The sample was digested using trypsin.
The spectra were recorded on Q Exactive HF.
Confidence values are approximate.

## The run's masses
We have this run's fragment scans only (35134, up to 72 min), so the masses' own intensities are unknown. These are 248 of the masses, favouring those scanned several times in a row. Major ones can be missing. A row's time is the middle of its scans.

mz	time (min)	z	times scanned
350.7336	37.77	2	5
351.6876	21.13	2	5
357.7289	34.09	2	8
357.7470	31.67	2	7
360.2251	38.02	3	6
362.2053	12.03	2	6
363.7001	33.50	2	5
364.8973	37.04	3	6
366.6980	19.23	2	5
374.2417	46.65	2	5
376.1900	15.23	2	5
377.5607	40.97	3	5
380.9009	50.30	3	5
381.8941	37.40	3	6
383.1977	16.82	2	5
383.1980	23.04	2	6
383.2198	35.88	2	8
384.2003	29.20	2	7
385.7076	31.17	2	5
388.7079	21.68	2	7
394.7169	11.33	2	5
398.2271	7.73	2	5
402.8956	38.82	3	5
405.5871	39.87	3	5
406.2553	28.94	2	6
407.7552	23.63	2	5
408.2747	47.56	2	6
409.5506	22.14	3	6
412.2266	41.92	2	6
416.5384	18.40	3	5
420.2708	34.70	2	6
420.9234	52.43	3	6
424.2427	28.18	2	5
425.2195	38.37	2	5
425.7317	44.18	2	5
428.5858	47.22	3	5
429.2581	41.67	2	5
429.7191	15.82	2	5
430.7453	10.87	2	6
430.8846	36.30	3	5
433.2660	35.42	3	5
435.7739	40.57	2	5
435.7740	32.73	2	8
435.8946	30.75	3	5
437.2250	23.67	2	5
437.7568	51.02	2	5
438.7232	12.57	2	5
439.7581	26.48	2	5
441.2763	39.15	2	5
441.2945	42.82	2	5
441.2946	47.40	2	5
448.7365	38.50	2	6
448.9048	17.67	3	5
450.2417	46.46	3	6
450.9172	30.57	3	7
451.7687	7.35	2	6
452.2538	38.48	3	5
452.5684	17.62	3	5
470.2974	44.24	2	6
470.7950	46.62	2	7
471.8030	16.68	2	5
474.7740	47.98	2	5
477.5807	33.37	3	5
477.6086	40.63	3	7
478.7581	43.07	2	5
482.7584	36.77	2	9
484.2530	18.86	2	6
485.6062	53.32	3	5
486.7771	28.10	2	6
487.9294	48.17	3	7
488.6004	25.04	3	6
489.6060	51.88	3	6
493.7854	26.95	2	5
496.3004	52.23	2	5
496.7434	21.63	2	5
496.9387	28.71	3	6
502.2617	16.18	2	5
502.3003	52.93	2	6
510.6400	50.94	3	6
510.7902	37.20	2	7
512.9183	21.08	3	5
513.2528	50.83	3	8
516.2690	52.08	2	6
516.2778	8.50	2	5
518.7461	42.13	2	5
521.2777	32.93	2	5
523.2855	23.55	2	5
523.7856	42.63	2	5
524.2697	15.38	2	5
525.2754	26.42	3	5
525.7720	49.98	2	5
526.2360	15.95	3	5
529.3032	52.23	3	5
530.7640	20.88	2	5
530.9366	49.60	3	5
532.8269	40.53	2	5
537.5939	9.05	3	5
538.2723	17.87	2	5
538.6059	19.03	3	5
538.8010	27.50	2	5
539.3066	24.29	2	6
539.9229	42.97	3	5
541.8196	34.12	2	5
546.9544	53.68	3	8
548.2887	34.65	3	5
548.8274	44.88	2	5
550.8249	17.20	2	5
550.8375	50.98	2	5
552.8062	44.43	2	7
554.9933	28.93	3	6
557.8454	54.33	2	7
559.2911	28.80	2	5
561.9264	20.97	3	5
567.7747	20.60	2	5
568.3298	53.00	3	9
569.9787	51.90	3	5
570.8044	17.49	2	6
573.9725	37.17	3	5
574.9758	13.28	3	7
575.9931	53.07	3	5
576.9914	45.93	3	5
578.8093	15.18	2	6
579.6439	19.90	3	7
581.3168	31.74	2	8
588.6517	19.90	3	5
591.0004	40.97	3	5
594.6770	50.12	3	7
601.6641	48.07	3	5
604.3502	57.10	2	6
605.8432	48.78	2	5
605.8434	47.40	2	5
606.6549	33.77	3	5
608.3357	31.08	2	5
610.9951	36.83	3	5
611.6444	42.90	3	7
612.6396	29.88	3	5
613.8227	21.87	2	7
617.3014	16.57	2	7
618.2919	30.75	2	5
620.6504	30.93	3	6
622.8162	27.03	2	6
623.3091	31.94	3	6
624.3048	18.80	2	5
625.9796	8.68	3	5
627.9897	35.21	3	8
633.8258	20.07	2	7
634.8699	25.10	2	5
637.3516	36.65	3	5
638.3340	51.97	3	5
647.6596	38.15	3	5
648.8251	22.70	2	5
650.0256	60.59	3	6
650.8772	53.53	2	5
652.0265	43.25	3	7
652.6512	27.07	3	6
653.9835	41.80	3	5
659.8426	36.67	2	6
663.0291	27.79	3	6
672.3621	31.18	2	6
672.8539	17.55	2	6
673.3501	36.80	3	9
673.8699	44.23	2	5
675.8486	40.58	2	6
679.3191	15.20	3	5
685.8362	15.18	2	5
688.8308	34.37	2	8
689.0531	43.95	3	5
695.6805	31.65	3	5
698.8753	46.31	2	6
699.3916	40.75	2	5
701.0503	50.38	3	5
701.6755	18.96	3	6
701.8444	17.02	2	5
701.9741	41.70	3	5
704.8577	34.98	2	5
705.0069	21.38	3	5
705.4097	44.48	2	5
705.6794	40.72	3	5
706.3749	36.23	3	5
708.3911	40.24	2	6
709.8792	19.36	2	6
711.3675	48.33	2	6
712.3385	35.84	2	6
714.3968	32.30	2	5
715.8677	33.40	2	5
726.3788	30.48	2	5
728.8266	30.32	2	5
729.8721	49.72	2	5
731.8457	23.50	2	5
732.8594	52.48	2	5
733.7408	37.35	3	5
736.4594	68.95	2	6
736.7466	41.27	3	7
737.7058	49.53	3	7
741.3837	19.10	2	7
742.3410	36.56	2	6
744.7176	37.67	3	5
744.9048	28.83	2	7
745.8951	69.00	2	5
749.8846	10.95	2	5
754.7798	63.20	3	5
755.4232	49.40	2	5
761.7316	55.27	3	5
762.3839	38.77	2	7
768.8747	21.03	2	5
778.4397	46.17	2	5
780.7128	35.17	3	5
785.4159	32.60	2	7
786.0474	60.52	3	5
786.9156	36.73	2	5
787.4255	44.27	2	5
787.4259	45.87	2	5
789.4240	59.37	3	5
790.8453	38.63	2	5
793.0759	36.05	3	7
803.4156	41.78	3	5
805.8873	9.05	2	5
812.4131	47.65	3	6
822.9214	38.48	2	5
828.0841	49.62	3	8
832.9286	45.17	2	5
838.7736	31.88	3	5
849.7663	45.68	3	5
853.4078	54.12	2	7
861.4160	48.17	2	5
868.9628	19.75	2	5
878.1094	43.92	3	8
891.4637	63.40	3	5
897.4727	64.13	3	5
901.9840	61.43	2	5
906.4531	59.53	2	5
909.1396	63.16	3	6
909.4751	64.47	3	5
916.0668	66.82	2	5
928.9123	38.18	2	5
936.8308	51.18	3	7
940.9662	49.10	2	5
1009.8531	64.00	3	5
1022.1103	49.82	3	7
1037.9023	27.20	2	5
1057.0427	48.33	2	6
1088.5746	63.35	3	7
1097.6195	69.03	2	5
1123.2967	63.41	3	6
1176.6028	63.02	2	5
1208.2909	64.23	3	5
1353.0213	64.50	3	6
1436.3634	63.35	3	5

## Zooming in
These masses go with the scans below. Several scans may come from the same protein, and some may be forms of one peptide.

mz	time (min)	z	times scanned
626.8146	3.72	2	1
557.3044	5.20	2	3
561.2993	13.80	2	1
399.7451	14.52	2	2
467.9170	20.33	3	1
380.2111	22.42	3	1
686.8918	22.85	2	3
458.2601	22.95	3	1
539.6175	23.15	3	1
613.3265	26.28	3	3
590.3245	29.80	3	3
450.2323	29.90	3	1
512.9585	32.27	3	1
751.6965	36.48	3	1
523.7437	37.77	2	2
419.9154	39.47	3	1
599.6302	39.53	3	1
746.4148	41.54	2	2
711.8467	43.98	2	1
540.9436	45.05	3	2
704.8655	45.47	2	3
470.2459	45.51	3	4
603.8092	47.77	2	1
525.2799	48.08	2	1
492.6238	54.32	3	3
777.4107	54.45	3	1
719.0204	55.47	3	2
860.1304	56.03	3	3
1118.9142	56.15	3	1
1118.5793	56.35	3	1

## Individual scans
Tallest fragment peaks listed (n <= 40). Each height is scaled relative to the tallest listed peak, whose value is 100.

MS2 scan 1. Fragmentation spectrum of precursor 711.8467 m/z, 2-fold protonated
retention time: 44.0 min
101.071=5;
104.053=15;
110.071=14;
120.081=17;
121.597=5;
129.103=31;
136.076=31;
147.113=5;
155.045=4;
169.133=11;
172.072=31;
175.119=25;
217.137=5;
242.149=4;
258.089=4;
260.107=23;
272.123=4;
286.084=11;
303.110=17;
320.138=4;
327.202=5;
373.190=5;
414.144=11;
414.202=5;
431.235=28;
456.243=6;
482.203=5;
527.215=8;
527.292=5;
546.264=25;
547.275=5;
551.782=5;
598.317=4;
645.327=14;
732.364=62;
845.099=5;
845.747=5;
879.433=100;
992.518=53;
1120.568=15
Suggested sequence: GNMQLFSVDQQR (prob. 99%)
Fragment ions: y7 879.433, y6 732.364, y8 992.518, b2 172.072, y3 431.235, y4 546.264, y1 175.119, int. MQ 260.107, b3 303.110, imm. F 120.081, y9 1120.568, imm. M 104.053, y5 645.327, b3-NH3 286.084, b4-NH3 414.144, imm. Q 101.071, int. MQL 373.190, y9-H2O++ 551.782, int. QL 242.149, b2-NH3 155.045

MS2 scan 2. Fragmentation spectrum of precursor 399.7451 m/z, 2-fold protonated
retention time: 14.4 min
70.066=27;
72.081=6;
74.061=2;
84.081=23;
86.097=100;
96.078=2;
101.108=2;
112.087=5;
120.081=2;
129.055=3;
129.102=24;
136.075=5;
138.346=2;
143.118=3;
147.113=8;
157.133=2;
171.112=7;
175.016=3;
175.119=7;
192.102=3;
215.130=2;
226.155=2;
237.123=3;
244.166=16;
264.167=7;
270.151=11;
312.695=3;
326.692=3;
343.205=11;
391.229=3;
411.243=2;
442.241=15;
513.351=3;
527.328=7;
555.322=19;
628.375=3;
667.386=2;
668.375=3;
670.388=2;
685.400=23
Suggested sequence: LGDRLPK (prob. 99%)
Fragment ions: imm. L/I 86.097, imm. P 70.066, y1-H2O 129.102, y6 685.400, imm. K-NH3 84.081, b5 555.322, y2 244.166, b4 442.241, y6++ 343.205, y1 147.113, b2 171.112, a5 527.328, imm. R-NH3 112.087, y6-NH3 668.375, prec-NH3++ 391.229, b6++ 326.692, y5 628.375, a2 143.118, y4 513.351, y2-H2O 226.155, y6-H2O 667.386, imm. K 101.108

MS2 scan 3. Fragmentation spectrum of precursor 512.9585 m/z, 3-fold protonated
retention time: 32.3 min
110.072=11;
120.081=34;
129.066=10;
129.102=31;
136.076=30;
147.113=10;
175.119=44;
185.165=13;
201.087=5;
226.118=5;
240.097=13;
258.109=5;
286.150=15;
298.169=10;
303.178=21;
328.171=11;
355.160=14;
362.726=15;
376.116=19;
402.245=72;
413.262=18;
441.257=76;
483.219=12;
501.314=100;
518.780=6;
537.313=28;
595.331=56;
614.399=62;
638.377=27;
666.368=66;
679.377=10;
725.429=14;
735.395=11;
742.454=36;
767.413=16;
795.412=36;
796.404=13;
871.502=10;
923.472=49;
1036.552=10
Suggested sequence: no peptide assigned

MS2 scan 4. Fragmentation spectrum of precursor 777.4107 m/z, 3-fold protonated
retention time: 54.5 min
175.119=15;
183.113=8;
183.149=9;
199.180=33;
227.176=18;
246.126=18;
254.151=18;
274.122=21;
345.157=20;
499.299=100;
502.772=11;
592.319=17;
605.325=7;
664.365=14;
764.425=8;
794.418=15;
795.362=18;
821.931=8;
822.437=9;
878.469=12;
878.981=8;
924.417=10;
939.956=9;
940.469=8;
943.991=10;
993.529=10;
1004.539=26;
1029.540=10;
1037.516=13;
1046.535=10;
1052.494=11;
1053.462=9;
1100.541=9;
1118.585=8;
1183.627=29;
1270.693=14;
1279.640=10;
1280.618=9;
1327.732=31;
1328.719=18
Suggested sequence: LIGDAAKNQVAMNPINTVFDAK (prob. 60%)
Fragment ions: a2 199.180, y9 1004.539, b2 227.176, y7 794.418, y9++ 502.772, b10-NH3 993.529, y21-NH3++ 1100.541, y10 1118.585

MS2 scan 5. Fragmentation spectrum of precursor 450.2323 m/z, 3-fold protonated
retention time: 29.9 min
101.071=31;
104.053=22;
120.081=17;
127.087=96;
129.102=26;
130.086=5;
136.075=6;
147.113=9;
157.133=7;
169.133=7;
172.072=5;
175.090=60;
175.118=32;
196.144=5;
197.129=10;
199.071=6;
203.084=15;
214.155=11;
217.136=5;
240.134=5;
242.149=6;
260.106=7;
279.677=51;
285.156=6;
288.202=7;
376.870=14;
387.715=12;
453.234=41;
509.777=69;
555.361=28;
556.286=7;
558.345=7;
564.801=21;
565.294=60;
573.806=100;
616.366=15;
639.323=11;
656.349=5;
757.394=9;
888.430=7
Suggested sequence: AMQLMTDNRIR (prob. 99%)
Fragment ions: y9++ 573.806, y8++ 509.777, y9-NH3++ 565.294, a2 175.090, y4++ 279.677, y7++ 453.234, y1 175.118, imm. Q 101.071, imm. M 104.053, y9-H2O++ 564.801, b2 203.084, y6++ 387.715, y10++ 639.323, int. QL-CO 214.155, y6-NH3 757.394, y4 558.345, y2 288.202, y7-NH3 888.430, int. MQ 260.106, int. QL 242.149, y5-NH3 656.349

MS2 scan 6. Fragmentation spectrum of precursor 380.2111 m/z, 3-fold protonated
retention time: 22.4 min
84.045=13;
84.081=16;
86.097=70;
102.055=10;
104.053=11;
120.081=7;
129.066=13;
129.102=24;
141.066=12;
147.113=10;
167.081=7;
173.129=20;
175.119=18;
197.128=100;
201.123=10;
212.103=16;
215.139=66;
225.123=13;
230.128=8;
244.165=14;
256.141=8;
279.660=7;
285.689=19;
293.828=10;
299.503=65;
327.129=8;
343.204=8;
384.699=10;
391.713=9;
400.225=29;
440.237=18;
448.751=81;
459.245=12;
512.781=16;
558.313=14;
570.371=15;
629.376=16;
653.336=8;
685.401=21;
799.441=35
Suggested sequence: ELPNDGRIPK (prob. 95%)
Fragment ions: y8++ 448.751, imm. L/I 86.097, a2 215.139, y8+++ 299.503, y7 799.441, y7++ 400.225, y1-H2O 129.102, y6 685.401, y5++ 285.689, y8-NH3++ 440.237, int. PN 212.103, imm. K-NH3 84.081, y5 570.371, y2 244.165, b2-H2O 225.123, imm. E-H2O 84.045, y1 147.113, a1 102.055, y7-NH3++ 391.713, int. PND 327.129, int. PNDGRI 653.336, y6++ 343.204

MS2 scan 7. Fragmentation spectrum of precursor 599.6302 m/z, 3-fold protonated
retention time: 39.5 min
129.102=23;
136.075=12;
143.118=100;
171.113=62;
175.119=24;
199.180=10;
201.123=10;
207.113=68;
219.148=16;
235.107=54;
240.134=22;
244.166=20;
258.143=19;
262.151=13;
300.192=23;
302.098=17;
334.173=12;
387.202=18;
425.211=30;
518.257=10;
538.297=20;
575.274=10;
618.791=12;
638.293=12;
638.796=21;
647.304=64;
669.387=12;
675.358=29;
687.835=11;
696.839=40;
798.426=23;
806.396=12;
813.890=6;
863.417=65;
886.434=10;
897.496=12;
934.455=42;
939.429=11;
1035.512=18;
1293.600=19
Suggested sequence: AVSFVGSNTAGM(+15.99)HIYAR (prob. 65%) / AVSFVGSNTAGMH(+15.99)IYAR (prob. 30%)
Fragment ions for the first candidate: a2 143.118, int. SF-CO 207.113, b9 863.417, y12++ 647.304, b2 171.113, int. SF 235.107, b10 934.455, y13++ 696.839, y1 175.119, b3-H2O 240.134, y12-NH3++ 638.796, y12 1293.600, b3 258.143, y9 1035.512, b4-H2O 387.202, int. VSF 334.173, b13++ 638.293, y11++ 618.791, imm. Y 136.075, y6 806.396, y13-H2O++ 687.835, y10++ 575.274, y9++ 518.257, y15++ 813.890

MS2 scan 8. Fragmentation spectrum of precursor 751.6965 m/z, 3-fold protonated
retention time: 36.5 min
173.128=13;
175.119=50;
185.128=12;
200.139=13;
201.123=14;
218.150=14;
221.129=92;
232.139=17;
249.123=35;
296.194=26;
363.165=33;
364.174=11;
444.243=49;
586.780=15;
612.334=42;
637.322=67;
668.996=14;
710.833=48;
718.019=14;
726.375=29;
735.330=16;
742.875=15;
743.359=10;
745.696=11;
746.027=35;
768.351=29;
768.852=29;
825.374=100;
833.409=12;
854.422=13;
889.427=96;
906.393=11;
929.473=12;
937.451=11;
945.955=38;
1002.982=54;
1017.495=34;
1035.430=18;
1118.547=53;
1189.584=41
Suggested sequence: TFNIKNDFTPEEEEEVRR (prob. 90%)
Fragment ions: y13++ 825.374, y14++ 889.427, a2 221.129, y16++ 1002.982, y1 175.119, y11++ 710.833, y15++ 945.955, b2 249.123, prec-NH3+++ 746.027, b3 363.165, y12++ isotope 768.852, y12++ 768.351, y9++ 586.780, b7 833.409, y15-NH3++ 937.451, prec-H2O+++ 745.696

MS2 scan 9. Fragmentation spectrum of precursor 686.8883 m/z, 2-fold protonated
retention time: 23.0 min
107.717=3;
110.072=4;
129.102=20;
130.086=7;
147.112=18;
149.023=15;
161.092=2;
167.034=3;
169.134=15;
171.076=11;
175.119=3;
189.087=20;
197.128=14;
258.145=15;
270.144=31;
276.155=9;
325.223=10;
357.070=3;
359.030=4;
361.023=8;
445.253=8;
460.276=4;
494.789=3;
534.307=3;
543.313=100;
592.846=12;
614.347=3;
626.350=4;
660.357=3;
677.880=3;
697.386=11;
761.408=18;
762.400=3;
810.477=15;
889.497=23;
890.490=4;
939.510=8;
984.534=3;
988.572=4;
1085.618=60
Suggested sequence: STVPVKTAEAIEK (prob. 99%)
Fragment ions: y10++ 543.313, y10 1085.618, b3-H2O 270.144, y8 889.497, b2 189.087, y1-H2O 129.102, y1 147.112, y7 761.408, int. VP-CO 169.134, y2-H2O 258.145, int. VP 197.128, y11++ 592.846, b2-H2O 171.076, int. PVK 325.223, y2 276.155, y8++ 445.253, y1-NH3 130.086, y4 460.276, y9 988.572, int. PVKTAE 626.350, y9++ 494.789, y10-H2O++ 534.307, y6 660.357, b10 984.534, prec-H2O++ 677.880, a2 161.092

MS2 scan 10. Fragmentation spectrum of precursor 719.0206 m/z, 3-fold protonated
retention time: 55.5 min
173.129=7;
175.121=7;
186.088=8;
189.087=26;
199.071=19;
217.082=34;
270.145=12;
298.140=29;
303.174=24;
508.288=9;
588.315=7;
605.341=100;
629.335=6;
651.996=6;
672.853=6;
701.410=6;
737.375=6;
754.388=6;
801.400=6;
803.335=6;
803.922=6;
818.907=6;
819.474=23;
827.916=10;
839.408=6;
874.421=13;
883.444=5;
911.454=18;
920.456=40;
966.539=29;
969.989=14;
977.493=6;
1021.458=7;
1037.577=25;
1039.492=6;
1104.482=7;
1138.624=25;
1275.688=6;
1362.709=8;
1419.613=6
Suggested sequence: DTVGQYESHTAFTLPGLYR (prob. 99%)
Fragment ions: y5 605.341, y16++ 920.456, b2 217.082, b3-H2O 298.140, y8 966.539, a2 189.087, y9 1037.577, y10 1138.624, y5++ 303.174, y7 819.474, b2-H2O 199.071, y16-H2O++ 911.454, y17++ 969.989, y14++ 827.916, y4 508.288, y12 1362.709, int. GQ 186.088, y1 175.121, y5-NH3 588.315, y11 1275.688, y12-H2O++ 672.853, y11-H2O++ 629.335, y14-H2O++ 818.907, y13-H2O++ 737.375, b13-H2O 1419.613

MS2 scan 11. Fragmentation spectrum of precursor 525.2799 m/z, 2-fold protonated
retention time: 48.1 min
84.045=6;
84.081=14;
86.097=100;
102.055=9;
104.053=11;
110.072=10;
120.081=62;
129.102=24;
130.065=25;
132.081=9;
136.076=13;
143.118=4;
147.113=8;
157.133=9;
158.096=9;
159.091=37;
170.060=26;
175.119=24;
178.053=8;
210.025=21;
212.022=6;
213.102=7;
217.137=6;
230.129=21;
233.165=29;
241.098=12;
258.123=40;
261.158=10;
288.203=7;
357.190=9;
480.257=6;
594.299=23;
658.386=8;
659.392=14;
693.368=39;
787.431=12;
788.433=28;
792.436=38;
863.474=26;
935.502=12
Suggested sequence: WAVVNFSAR (prob. 99%)
Fragment ions: imm. F 120.081, b2 258.123, y6 693.368, y7 792.436, imm. W 159.091, y8 863.474, y1 175.119, y5 594.299, a2 230.129, b3 357.190, y4 480.257

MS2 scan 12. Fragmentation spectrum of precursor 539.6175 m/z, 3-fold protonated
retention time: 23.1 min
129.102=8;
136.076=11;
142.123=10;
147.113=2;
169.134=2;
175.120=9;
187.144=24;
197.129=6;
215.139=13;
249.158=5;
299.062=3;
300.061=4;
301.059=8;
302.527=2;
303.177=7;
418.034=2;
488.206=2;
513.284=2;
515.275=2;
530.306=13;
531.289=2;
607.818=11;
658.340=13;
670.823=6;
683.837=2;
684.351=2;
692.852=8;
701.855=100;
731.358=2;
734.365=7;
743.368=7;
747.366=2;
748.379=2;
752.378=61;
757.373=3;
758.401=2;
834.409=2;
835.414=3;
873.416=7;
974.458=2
Suggested sequence: none found

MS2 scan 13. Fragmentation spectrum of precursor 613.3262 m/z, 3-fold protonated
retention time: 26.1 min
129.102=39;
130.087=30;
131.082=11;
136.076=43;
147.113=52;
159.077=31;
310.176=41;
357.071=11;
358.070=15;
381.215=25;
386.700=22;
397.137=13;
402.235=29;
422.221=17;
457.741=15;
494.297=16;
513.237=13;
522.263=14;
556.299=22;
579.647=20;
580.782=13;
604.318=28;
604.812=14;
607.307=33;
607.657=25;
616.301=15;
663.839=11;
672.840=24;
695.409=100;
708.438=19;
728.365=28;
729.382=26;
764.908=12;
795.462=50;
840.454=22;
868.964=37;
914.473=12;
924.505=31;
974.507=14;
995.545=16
Suggested sequence: not identified

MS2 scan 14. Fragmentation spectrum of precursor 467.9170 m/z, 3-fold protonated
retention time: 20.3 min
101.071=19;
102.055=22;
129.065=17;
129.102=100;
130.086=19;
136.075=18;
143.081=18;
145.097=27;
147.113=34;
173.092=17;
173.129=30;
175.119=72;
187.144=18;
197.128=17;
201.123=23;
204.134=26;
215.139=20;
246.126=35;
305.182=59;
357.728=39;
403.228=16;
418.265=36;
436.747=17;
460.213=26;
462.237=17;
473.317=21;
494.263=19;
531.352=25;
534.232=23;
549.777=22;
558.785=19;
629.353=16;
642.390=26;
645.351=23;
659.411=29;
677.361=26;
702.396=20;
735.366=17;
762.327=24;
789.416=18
Suggested sequence: ATLEDGNEVAVKR (prob. 99%)
Fragment ions: y1 175.119, a2 145.097, y10-H2O++ 549.777, imm. E 102.055, y4 473.317, y10++ 558.785, y9++ 494.263, b2 173.092, prec-NH3+++ 462.237, y8++ 436.747
Probable second peptide in the scan: IKKGDTVQIITGK (3+, m/z 467.62): y1 147.113, y2 204.134, y3 305.182, y4 418.265, y5 531.352, y6 659.411

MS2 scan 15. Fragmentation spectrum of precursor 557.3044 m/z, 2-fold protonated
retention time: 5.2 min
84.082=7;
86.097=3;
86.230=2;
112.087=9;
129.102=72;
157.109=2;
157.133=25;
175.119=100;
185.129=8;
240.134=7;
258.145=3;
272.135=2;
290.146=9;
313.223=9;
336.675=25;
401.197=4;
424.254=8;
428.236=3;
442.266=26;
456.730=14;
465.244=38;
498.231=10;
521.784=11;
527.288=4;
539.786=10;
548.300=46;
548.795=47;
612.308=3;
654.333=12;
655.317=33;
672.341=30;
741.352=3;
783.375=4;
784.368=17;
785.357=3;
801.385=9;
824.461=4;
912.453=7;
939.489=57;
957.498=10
Suggested sequence: ALKEPERDR (prob. 99%)
Fragment ions: y1 175.119, b8 939.489, prec-NH3++ 548.795, prec-H2O++ 548.300, y7++ 465.244, y5-NH3 655.317, y5 672.341, b4 442.266, y5++ 336.675, a2 157.133, y7-NH3++ 456.730, y5-H2O 654.333, y8++ 521.784, int. PERD 498.231, b3 313.223, imm. R-NH3 112.087, y6 801.385, y2 290.146, b2 185.129, b4-H2O 424.254, int. KE-H2O 240.134, y7-NH3 912.453, imm. K-NH3 84.082, y6-H2O 783.375, y6++ 401.197, b7 824.461, imm. L/I 86.097, y3-H2O 428.236, int. KE 258.145, y1-H2O 157.109, y2-H2O 272.135

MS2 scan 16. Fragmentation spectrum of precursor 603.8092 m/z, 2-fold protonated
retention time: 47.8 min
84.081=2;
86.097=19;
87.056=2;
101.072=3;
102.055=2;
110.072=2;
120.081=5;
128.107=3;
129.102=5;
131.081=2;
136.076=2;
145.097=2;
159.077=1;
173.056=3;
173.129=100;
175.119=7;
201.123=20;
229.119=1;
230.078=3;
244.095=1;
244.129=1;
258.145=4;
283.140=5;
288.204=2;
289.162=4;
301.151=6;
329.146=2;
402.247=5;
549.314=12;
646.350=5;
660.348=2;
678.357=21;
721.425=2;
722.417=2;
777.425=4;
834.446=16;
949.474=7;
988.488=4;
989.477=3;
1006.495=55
Suggested sequence: SIGN(+0.98)GVEFLNR (prob. 99%)
Fragment ions: a2 173.129, y9 1006.495, y5 678.357, b2 201.123, imm. L/I 86.097, y7 834.446, y4 549.314, y1 175.119, y8 949.474, y3 402.247, imm. F 120.081, y6 777.425, b3 258.145, y9-H2O 988.488, y2 289.162, y9-NH3 989.477, int. GN(+0.98) 173.056, int. GN(+0.98)G 230.078, imm. N 87.056, y5-H2O 660.348, int. GN(+0.98)GV 329.146, imm. E 102.055, int. VE 229.119

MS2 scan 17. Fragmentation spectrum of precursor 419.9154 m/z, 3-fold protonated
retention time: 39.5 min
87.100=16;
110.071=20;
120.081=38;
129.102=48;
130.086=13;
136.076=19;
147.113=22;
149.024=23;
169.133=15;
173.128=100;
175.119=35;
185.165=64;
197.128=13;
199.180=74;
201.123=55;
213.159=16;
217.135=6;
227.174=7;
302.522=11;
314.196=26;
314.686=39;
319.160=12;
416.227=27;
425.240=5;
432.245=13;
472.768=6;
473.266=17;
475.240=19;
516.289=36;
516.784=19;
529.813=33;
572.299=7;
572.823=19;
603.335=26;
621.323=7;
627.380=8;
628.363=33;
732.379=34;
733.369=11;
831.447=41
Suggested sequence: IISLVEKWNR (prob. 99%)
Fragment ions: a2 199.180, y6 831.447, y8++ 516.289, y1 175.119, y5 732.379, y6++ 416.227, y4 603.335, y3 475.240, y9++ 572.823, b2 227.174, y7++ 472.768

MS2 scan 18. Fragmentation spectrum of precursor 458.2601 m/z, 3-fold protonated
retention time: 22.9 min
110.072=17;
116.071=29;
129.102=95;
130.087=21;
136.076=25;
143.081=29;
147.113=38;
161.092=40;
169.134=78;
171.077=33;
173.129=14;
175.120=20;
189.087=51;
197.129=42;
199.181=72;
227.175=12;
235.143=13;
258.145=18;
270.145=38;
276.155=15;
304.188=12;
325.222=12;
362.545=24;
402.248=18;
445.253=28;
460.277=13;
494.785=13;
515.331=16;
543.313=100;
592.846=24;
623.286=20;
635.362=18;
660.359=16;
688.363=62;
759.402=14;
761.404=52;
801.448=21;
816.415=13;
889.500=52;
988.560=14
The same neutral mass as scan 9, in a different charge state and at about the same time. Recurring here: that scan's y6, y7, y8, y8++, y9, y9++, y10++ and y11++.
Suggested sequence: STVPVKTAEAIEK (prob. 99%)
Fragment ions: y10++ 543.313, y1-H2O 129.102, int. VP-CO 169.134, y7 761.404, y8 889.500, b2 189.087, int. VP 197.129, a2 161.092, y1 147.113, b3-H2O 270.145, b2-H2O 171.077, y8++ 445.253, y10+++ 362.545, y11++ 592.846, y1-NH3 130.087, y2-H2O 258.145, y6 660.359, y2 276.155, y9 988.560, y9++ 494.785, y4 460.277, int. PVK 325.222
Probable second peptide in the scan: TGDELAGVR (2+, m/z 459.24): y1 175.120, y4 402.248, y5 515.331, y7 759.402, y8 816.415

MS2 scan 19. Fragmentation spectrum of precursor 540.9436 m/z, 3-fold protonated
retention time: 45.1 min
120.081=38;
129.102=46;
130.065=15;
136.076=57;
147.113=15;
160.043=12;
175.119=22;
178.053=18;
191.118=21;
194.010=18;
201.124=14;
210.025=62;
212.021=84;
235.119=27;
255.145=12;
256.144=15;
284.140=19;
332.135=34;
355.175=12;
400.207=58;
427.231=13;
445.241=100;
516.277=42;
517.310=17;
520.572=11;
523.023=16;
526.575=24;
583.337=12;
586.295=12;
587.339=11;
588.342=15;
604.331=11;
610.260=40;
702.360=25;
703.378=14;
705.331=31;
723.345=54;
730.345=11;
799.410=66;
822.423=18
Suggested sequence: HPDPYIVPWAPGGSK (prob. 99%)
Fragment ions: y5 445.241, y8 799.410, y8++ 400.207, imm. Y 136.076, b6 723.345, y1-H2O 129.102, y6 516.277, b5 610.260, b3-H2O 332.135, b6-H2O 705.331, b2 235.119, y7 702.360, int. PW 284.140, b7 822.423, y1 147.113, int. PW-CO 256.144, y5-H2O 427.231, int. PWA 355.175

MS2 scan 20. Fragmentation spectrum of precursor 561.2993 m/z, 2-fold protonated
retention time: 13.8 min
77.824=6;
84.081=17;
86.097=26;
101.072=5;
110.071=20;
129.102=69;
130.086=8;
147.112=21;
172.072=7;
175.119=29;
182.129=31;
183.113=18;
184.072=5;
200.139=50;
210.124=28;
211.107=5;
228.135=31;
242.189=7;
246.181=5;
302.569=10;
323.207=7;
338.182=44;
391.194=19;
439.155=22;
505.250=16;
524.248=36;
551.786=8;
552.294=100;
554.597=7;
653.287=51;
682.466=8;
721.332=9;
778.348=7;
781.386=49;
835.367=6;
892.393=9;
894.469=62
Suggested sequence: NIIKEEGYR (prob. 90%)
Fragment ions: prec-H2O++ 552.294, y7 894.469, y5 653.287, a2 200.139, y6 781.386, y2 338.182, y4 524.248, b2 228.135, y1 175.119, b2-H2O 210.124, imm. L/I 86.097, y6++ 391.194, imm. K-NH3 84.081, int. IK 242.189, b3-H2O 323.207, b2-NH3 211.107

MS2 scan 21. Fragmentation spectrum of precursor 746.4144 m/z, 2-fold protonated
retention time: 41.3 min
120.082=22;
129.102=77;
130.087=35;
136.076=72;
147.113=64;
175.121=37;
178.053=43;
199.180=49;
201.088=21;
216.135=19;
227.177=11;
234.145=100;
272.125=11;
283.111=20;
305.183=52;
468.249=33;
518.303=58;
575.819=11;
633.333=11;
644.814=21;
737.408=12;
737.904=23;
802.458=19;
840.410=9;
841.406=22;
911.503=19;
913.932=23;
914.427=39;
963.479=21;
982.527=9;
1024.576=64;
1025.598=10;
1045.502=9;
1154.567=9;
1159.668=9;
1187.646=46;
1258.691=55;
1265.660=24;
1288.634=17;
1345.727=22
Suggested sequence: LIDDVRQALYASK (prob. 99%)
Fragment ions: y2 234.145, y1-H2O 129.102, imm. Y 136.076, y1 147.113, b9 1024.576, y9++ 518.303, b11 1258.691, y3 305.183, a2 199.180, b10 1187.646, y1-NH3 130.087, y4 468.249, y11 1265.660, prec-NH3++ 737.904, b12 1345.727, b8 911.503, y2-H2O 216.135, prec-H2O++ 737.408, b2 227.177, y11++ 633.333, y10++ 575.819

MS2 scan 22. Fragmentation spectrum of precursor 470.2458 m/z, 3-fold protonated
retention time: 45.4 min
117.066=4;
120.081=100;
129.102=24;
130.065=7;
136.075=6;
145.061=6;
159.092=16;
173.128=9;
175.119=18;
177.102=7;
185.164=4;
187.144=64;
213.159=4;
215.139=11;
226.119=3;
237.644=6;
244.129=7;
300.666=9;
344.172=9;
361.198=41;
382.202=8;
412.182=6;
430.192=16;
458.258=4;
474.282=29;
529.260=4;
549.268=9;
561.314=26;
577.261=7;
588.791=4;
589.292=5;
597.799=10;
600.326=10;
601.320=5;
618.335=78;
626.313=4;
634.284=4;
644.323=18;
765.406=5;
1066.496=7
Suggested sequence: TIKDEGFGSLWR (prob. 99%)
Fragment ions: imm. F 120.081, y5 618.335, a2 187.144, y2 361.198, y3 474.282, y4 561.314, y1 175.119, b6 644.323, imm. W 159.092, int. KDEG 430.192, b2 215.139, y10++ 597.799, y5-H2O 600.326, y2-NH3 344.172, y5-H2O++ 300.666, y9 1066.496, int. KD 244.129, y3++ 237.644, int. GS 145.061, y6 765.406, y10-H2O++ isotope 589.292, y10-H2O++ 588.791, b4 458.258, b6-H2O 626.313, int. GS-CO 117.066

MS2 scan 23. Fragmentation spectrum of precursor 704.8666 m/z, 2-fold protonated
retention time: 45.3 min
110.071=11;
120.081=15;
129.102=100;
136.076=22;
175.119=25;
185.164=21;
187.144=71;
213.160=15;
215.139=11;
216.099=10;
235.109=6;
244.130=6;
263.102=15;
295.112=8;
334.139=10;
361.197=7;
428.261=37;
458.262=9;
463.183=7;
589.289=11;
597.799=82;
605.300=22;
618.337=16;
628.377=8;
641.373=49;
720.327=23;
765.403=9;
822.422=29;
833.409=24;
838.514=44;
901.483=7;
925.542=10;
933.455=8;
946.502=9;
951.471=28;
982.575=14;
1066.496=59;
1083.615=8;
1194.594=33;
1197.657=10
Same neutral mass as scan 22, at another charge and at about the same time. Shared peaks include scan 22's b2, b4, y1, y2, y5, y6, y9 and y10++.
Suggested sequence: TIKDEGFGSLWR (prob. 99%)
Fragment ions: y10++ 597.799, a2 187.144, y9 1066.496, y10 1194.594, y7 822.422, y8 951.471, y1 175.119, y5 618.337, imm. F 120.081, b2 215.139, y10-NH3++ 589.289, int. EGF 334.139, b4 458.262, y6 765.403, y8-H2O 933.455, y2 361.197, int. KD 244.130

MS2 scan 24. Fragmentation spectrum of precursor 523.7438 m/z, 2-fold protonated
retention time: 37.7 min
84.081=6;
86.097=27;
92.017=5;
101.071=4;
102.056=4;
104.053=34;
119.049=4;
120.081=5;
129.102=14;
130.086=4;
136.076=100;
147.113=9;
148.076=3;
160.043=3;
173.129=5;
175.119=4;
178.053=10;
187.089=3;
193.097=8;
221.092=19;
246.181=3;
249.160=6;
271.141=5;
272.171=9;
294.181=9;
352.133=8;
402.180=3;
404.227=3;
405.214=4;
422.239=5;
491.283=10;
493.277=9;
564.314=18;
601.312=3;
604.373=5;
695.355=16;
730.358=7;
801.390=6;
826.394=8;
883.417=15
Suggested sequence: FGM(+15.99)MAAQFK (prob. 99%)
Fragment ions: imm. M 104.053, y5 564.314, y6 695.355, y1-H2O 129.102, y2 294.181, y4 493.277, y1 147.113, b3 352.133, imm. K-NH3 84.081, imm. F 120.081, y3 422.239, int. AAQ 271.141, imm. Q 101.071, y3-NH3 405.214, y1-NH3 130.086, b2-H2O 187.089, y3-H2O 404.227, int. MAAQ 402.180

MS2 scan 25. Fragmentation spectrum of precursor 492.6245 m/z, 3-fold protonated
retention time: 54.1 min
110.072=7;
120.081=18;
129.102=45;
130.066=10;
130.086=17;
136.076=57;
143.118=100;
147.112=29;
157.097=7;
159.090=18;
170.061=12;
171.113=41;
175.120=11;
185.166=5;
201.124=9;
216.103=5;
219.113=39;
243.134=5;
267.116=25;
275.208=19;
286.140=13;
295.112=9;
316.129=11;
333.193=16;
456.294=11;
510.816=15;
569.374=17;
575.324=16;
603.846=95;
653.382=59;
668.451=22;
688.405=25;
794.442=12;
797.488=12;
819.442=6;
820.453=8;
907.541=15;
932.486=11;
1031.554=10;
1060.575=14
Suggested sequence: GLVGEIISRFEKK (prob. 99%)
Fragment ions: a2 143.118, y10++ 603.846, y11++ 653.382, y1-H2O 129.102, b2 171.113, y1 147.112, y2 275.208, imm. F 120.081, y1-NH3 130.086, y9++ 575.324, y7 907.541, y8++ 510.816, int. VGE 286.140, y6 794.442, int. IS 201.124, int. VG 157.097, int. EI 243.134

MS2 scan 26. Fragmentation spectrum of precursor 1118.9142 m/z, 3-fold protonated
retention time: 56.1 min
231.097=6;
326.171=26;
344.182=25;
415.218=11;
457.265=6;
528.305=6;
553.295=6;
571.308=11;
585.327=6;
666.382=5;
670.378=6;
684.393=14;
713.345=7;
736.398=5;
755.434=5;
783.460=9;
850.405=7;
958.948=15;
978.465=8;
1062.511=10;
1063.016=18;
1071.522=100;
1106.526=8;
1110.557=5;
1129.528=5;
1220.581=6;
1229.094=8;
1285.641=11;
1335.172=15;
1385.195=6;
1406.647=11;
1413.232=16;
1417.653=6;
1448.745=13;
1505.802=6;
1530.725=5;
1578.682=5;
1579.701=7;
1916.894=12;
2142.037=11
Suggested sequence: ITEIAGVVLSLDPKPIQGDWNGAGAHTNYSTK via the M+2 peak (prob. 99%)
Fragment ions: y20++ 1071.522, b3-H2O 326.171, b3 344.182, y20-NH3++ 1063.016, y27++ 1413.232, y18++ 958.948, y25++ 1335.172, b7 684.393, y28++ 1448.745, y18 1916.894, y20 2142.037, y13 1406.647, int. TEIA 415.218, y24++ 1285.641, y20-H2O++ 1062.511, b8 783.460, y11 1106.526, y23++ 1229.094, y9 978.465, y6 713.345, y7 850.405, y12 1220.581, b5 528.305, b4 457.265, b6 585.327, int. TE 231.097, b7-H2O 666.382, y15 1578.682

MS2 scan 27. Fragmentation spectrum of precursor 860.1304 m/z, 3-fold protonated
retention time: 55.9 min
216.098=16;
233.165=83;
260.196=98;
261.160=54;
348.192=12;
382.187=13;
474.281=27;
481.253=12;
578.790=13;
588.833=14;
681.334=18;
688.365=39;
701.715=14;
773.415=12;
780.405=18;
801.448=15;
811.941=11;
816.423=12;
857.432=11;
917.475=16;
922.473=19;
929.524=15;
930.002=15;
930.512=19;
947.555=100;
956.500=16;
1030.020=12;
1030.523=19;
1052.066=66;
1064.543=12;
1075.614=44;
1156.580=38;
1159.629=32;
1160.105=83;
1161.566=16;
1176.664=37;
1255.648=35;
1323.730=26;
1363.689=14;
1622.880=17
Suggested sequence: FLSQPFHVAEIFTGAPGKYVD(+14.02)LK (prob. 30%) / FLSQPFHVAEIFTGAPGK(+14.02)YVDLK (prob. 5%)
Fragment ions for the first candidate: y2 260.196, a2 233.165, b21++ 1160.105, y19++ 1052.066, b2 261.160, b10 1156.580, int. PFHVAE 681.334, y15 1622.880, b8 956.500, int. SQ 216.098, y17++ 930.002, int. PFH 382.187, b10++ 578.790, b3 348.192, int. PFHV 481.253, y21+++ 773.415, y15++ 811.941, b7 857.432

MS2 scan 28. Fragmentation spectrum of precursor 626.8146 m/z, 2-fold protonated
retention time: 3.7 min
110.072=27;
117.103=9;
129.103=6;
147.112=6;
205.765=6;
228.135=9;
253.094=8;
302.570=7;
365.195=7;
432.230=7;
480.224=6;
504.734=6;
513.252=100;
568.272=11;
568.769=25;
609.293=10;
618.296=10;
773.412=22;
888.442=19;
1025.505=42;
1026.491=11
Suggested sequence: VQHDNARGPMK (prob. 99%)
Fragment ions: y9++ 513.252, y9 1025.505, imm. H 110.072, y10-NH3++ 568.769, y7 773.412, y8 888.442, y10-H2O++ 568.272, prec-NH3++ 618.296, b2 228.135, int. HD 253.094, b3 365.195, y4 432.230, y1-H2O 129.103, y1 147.112, b4 480.224, y9-NH3++ 504.734

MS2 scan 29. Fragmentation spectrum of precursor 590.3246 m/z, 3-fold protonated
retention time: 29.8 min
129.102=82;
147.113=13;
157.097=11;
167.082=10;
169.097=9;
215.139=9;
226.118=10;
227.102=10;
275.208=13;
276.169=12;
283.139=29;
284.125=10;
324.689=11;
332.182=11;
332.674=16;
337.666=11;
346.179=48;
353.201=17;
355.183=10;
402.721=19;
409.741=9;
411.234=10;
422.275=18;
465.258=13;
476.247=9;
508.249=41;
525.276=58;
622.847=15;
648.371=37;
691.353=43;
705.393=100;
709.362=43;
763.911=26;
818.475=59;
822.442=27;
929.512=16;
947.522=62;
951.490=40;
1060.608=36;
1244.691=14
Suggested sequence: SFAKSAILIGAAVSM(+15.99)TGK via the M+1 peak (prob. 30%)
Fragment ions: b7 705.393, y1-H2O 129.102, b8 818.475, y7-H2O++ 346.179, y7 709.362, y7-H2O 691.353, b7++ 353.201, y1 147.113, y7++ 355.183, b8++ 409.741

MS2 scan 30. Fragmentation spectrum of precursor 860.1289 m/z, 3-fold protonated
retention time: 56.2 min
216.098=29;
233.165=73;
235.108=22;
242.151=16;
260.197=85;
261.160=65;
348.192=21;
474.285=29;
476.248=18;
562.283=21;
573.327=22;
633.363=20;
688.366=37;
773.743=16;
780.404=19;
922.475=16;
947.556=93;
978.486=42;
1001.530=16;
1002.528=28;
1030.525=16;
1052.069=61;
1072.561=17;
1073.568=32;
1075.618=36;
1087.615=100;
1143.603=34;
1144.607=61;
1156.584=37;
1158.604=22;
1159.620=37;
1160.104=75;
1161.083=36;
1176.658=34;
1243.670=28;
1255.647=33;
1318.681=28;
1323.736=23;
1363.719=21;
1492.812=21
Suggested sequence: FLSQPFHVAEIFTGAPGKYVD(+14.02)LK (prob. 20%) / FLSQPFHVAEIFTGAPGK(+14.02)YVDLK (prob. 15%)
Fragment ions for the first candidate: y2 260.197, b21++ 1160.104, a2 233.165, b2 261.160, y19++ 1052.069, y21++ 1159.620, b10 1156.584, b3 348.192, y5-H2O 633.363, b4 476.248

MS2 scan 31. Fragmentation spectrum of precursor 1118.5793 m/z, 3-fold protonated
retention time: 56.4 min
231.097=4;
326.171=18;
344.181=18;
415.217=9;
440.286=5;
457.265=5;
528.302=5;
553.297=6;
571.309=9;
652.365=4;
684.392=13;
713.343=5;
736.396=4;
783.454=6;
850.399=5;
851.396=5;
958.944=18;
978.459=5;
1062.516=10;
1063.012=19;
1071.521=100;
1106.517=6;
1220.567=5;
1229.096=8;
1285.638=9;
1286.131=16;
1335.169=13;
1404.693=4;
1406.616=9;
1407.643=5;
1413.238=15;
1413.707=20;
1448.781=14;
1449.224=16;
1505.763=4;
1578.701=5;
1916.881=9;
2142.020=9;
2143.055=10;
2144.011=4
Suggested sequence: ITEIAGVVLSLDPKPIQGDWNGAGAHTNYSTK via the M+1 peak (prob. 90%)
Fragment ions: y20++ 1071.521, y20-NH3++ 1063.012, b3 344.181, y18++ 958.944, b3-H2O 326.171, y24++ isotope 1286.131, y27++ 1413.238, b7 684.392, y25++ 1335.169, y20-H2O++ 1062.516, y24++ 1285.638, int. TEIA 415.217, y18 1916.881, y20 2142.020, y23++ 1229.096, b8 783.454, y11 1106.517, y6 713.343, y12 1220.567, b4 457.265, b5 528.302, y9 978.459, y7 isotope 851.396, y15 1578.701, y7 850.399, int. TE 231.097, y27-NH3++ 1404.693

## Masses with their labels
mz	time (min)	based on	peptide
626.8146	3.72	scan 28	VQHDNARGPMK
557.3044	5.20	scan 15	ALKEPERDR
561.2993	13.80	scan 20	NIIKEEGYR
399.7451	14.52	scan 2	LGDRLPK
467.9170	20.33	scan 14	ATLEDGNEVAVKR
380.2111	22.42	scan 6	ELPNDGRIPK
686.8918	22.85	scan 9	STVPVKTAEAIEK
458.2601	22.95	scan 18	STVPVKTAEAIEK
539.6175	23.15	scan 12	unknown
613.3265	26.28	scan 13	unknown
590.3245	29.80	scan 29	SFAKSAILIGAAVSM(+15.99)TGK via the M+1 peak (only a guess)
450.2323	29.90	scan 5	AMQLMTDNRIR
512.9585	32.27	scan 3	unknown
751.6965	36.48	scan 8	TFNIKNDFTPEEEEEVRR
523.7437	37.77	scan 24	FGM(+15.99)MAAQFK
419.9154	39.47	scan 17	IISLVEKWNR
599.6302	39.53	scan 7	AVSFVGSNTAGM(+15.99)HIYAR (site uncertain)
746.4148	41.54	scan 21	LIDDVRQALYASK
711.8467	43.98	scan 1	GNMQLFSVDQQR
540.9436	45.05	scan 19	HPDPYIVPWAPGGSK
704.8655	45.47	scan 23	TIKDEGFGSLWR
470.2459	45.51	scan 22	TIKDEGFGSLWR
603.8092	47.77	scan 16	SIGN(+0.98)GVEFLNR
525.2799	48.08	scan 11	WAVVNFSAR
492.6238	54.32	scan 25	GLVGEIISRFEKK
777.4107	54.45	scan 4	LIGDAAKNQVAMNPINTVFDAK (uncertain)
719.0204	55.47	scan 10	DTVGQYESHTAFTLPGLYR
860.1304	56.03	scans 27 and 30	FLSQPFHVAEIFTGAPGKYVD(+14.02)LK (only a guess)
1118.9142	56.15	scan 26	ITEIAGVVLSLDPKPIQGDWNGAGAHTNYSTK via the M+2 peak
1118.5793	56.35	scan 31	ITEIAGVVLSLDPKPIQGDWNGAGAHTNYSTK via the M+1 peak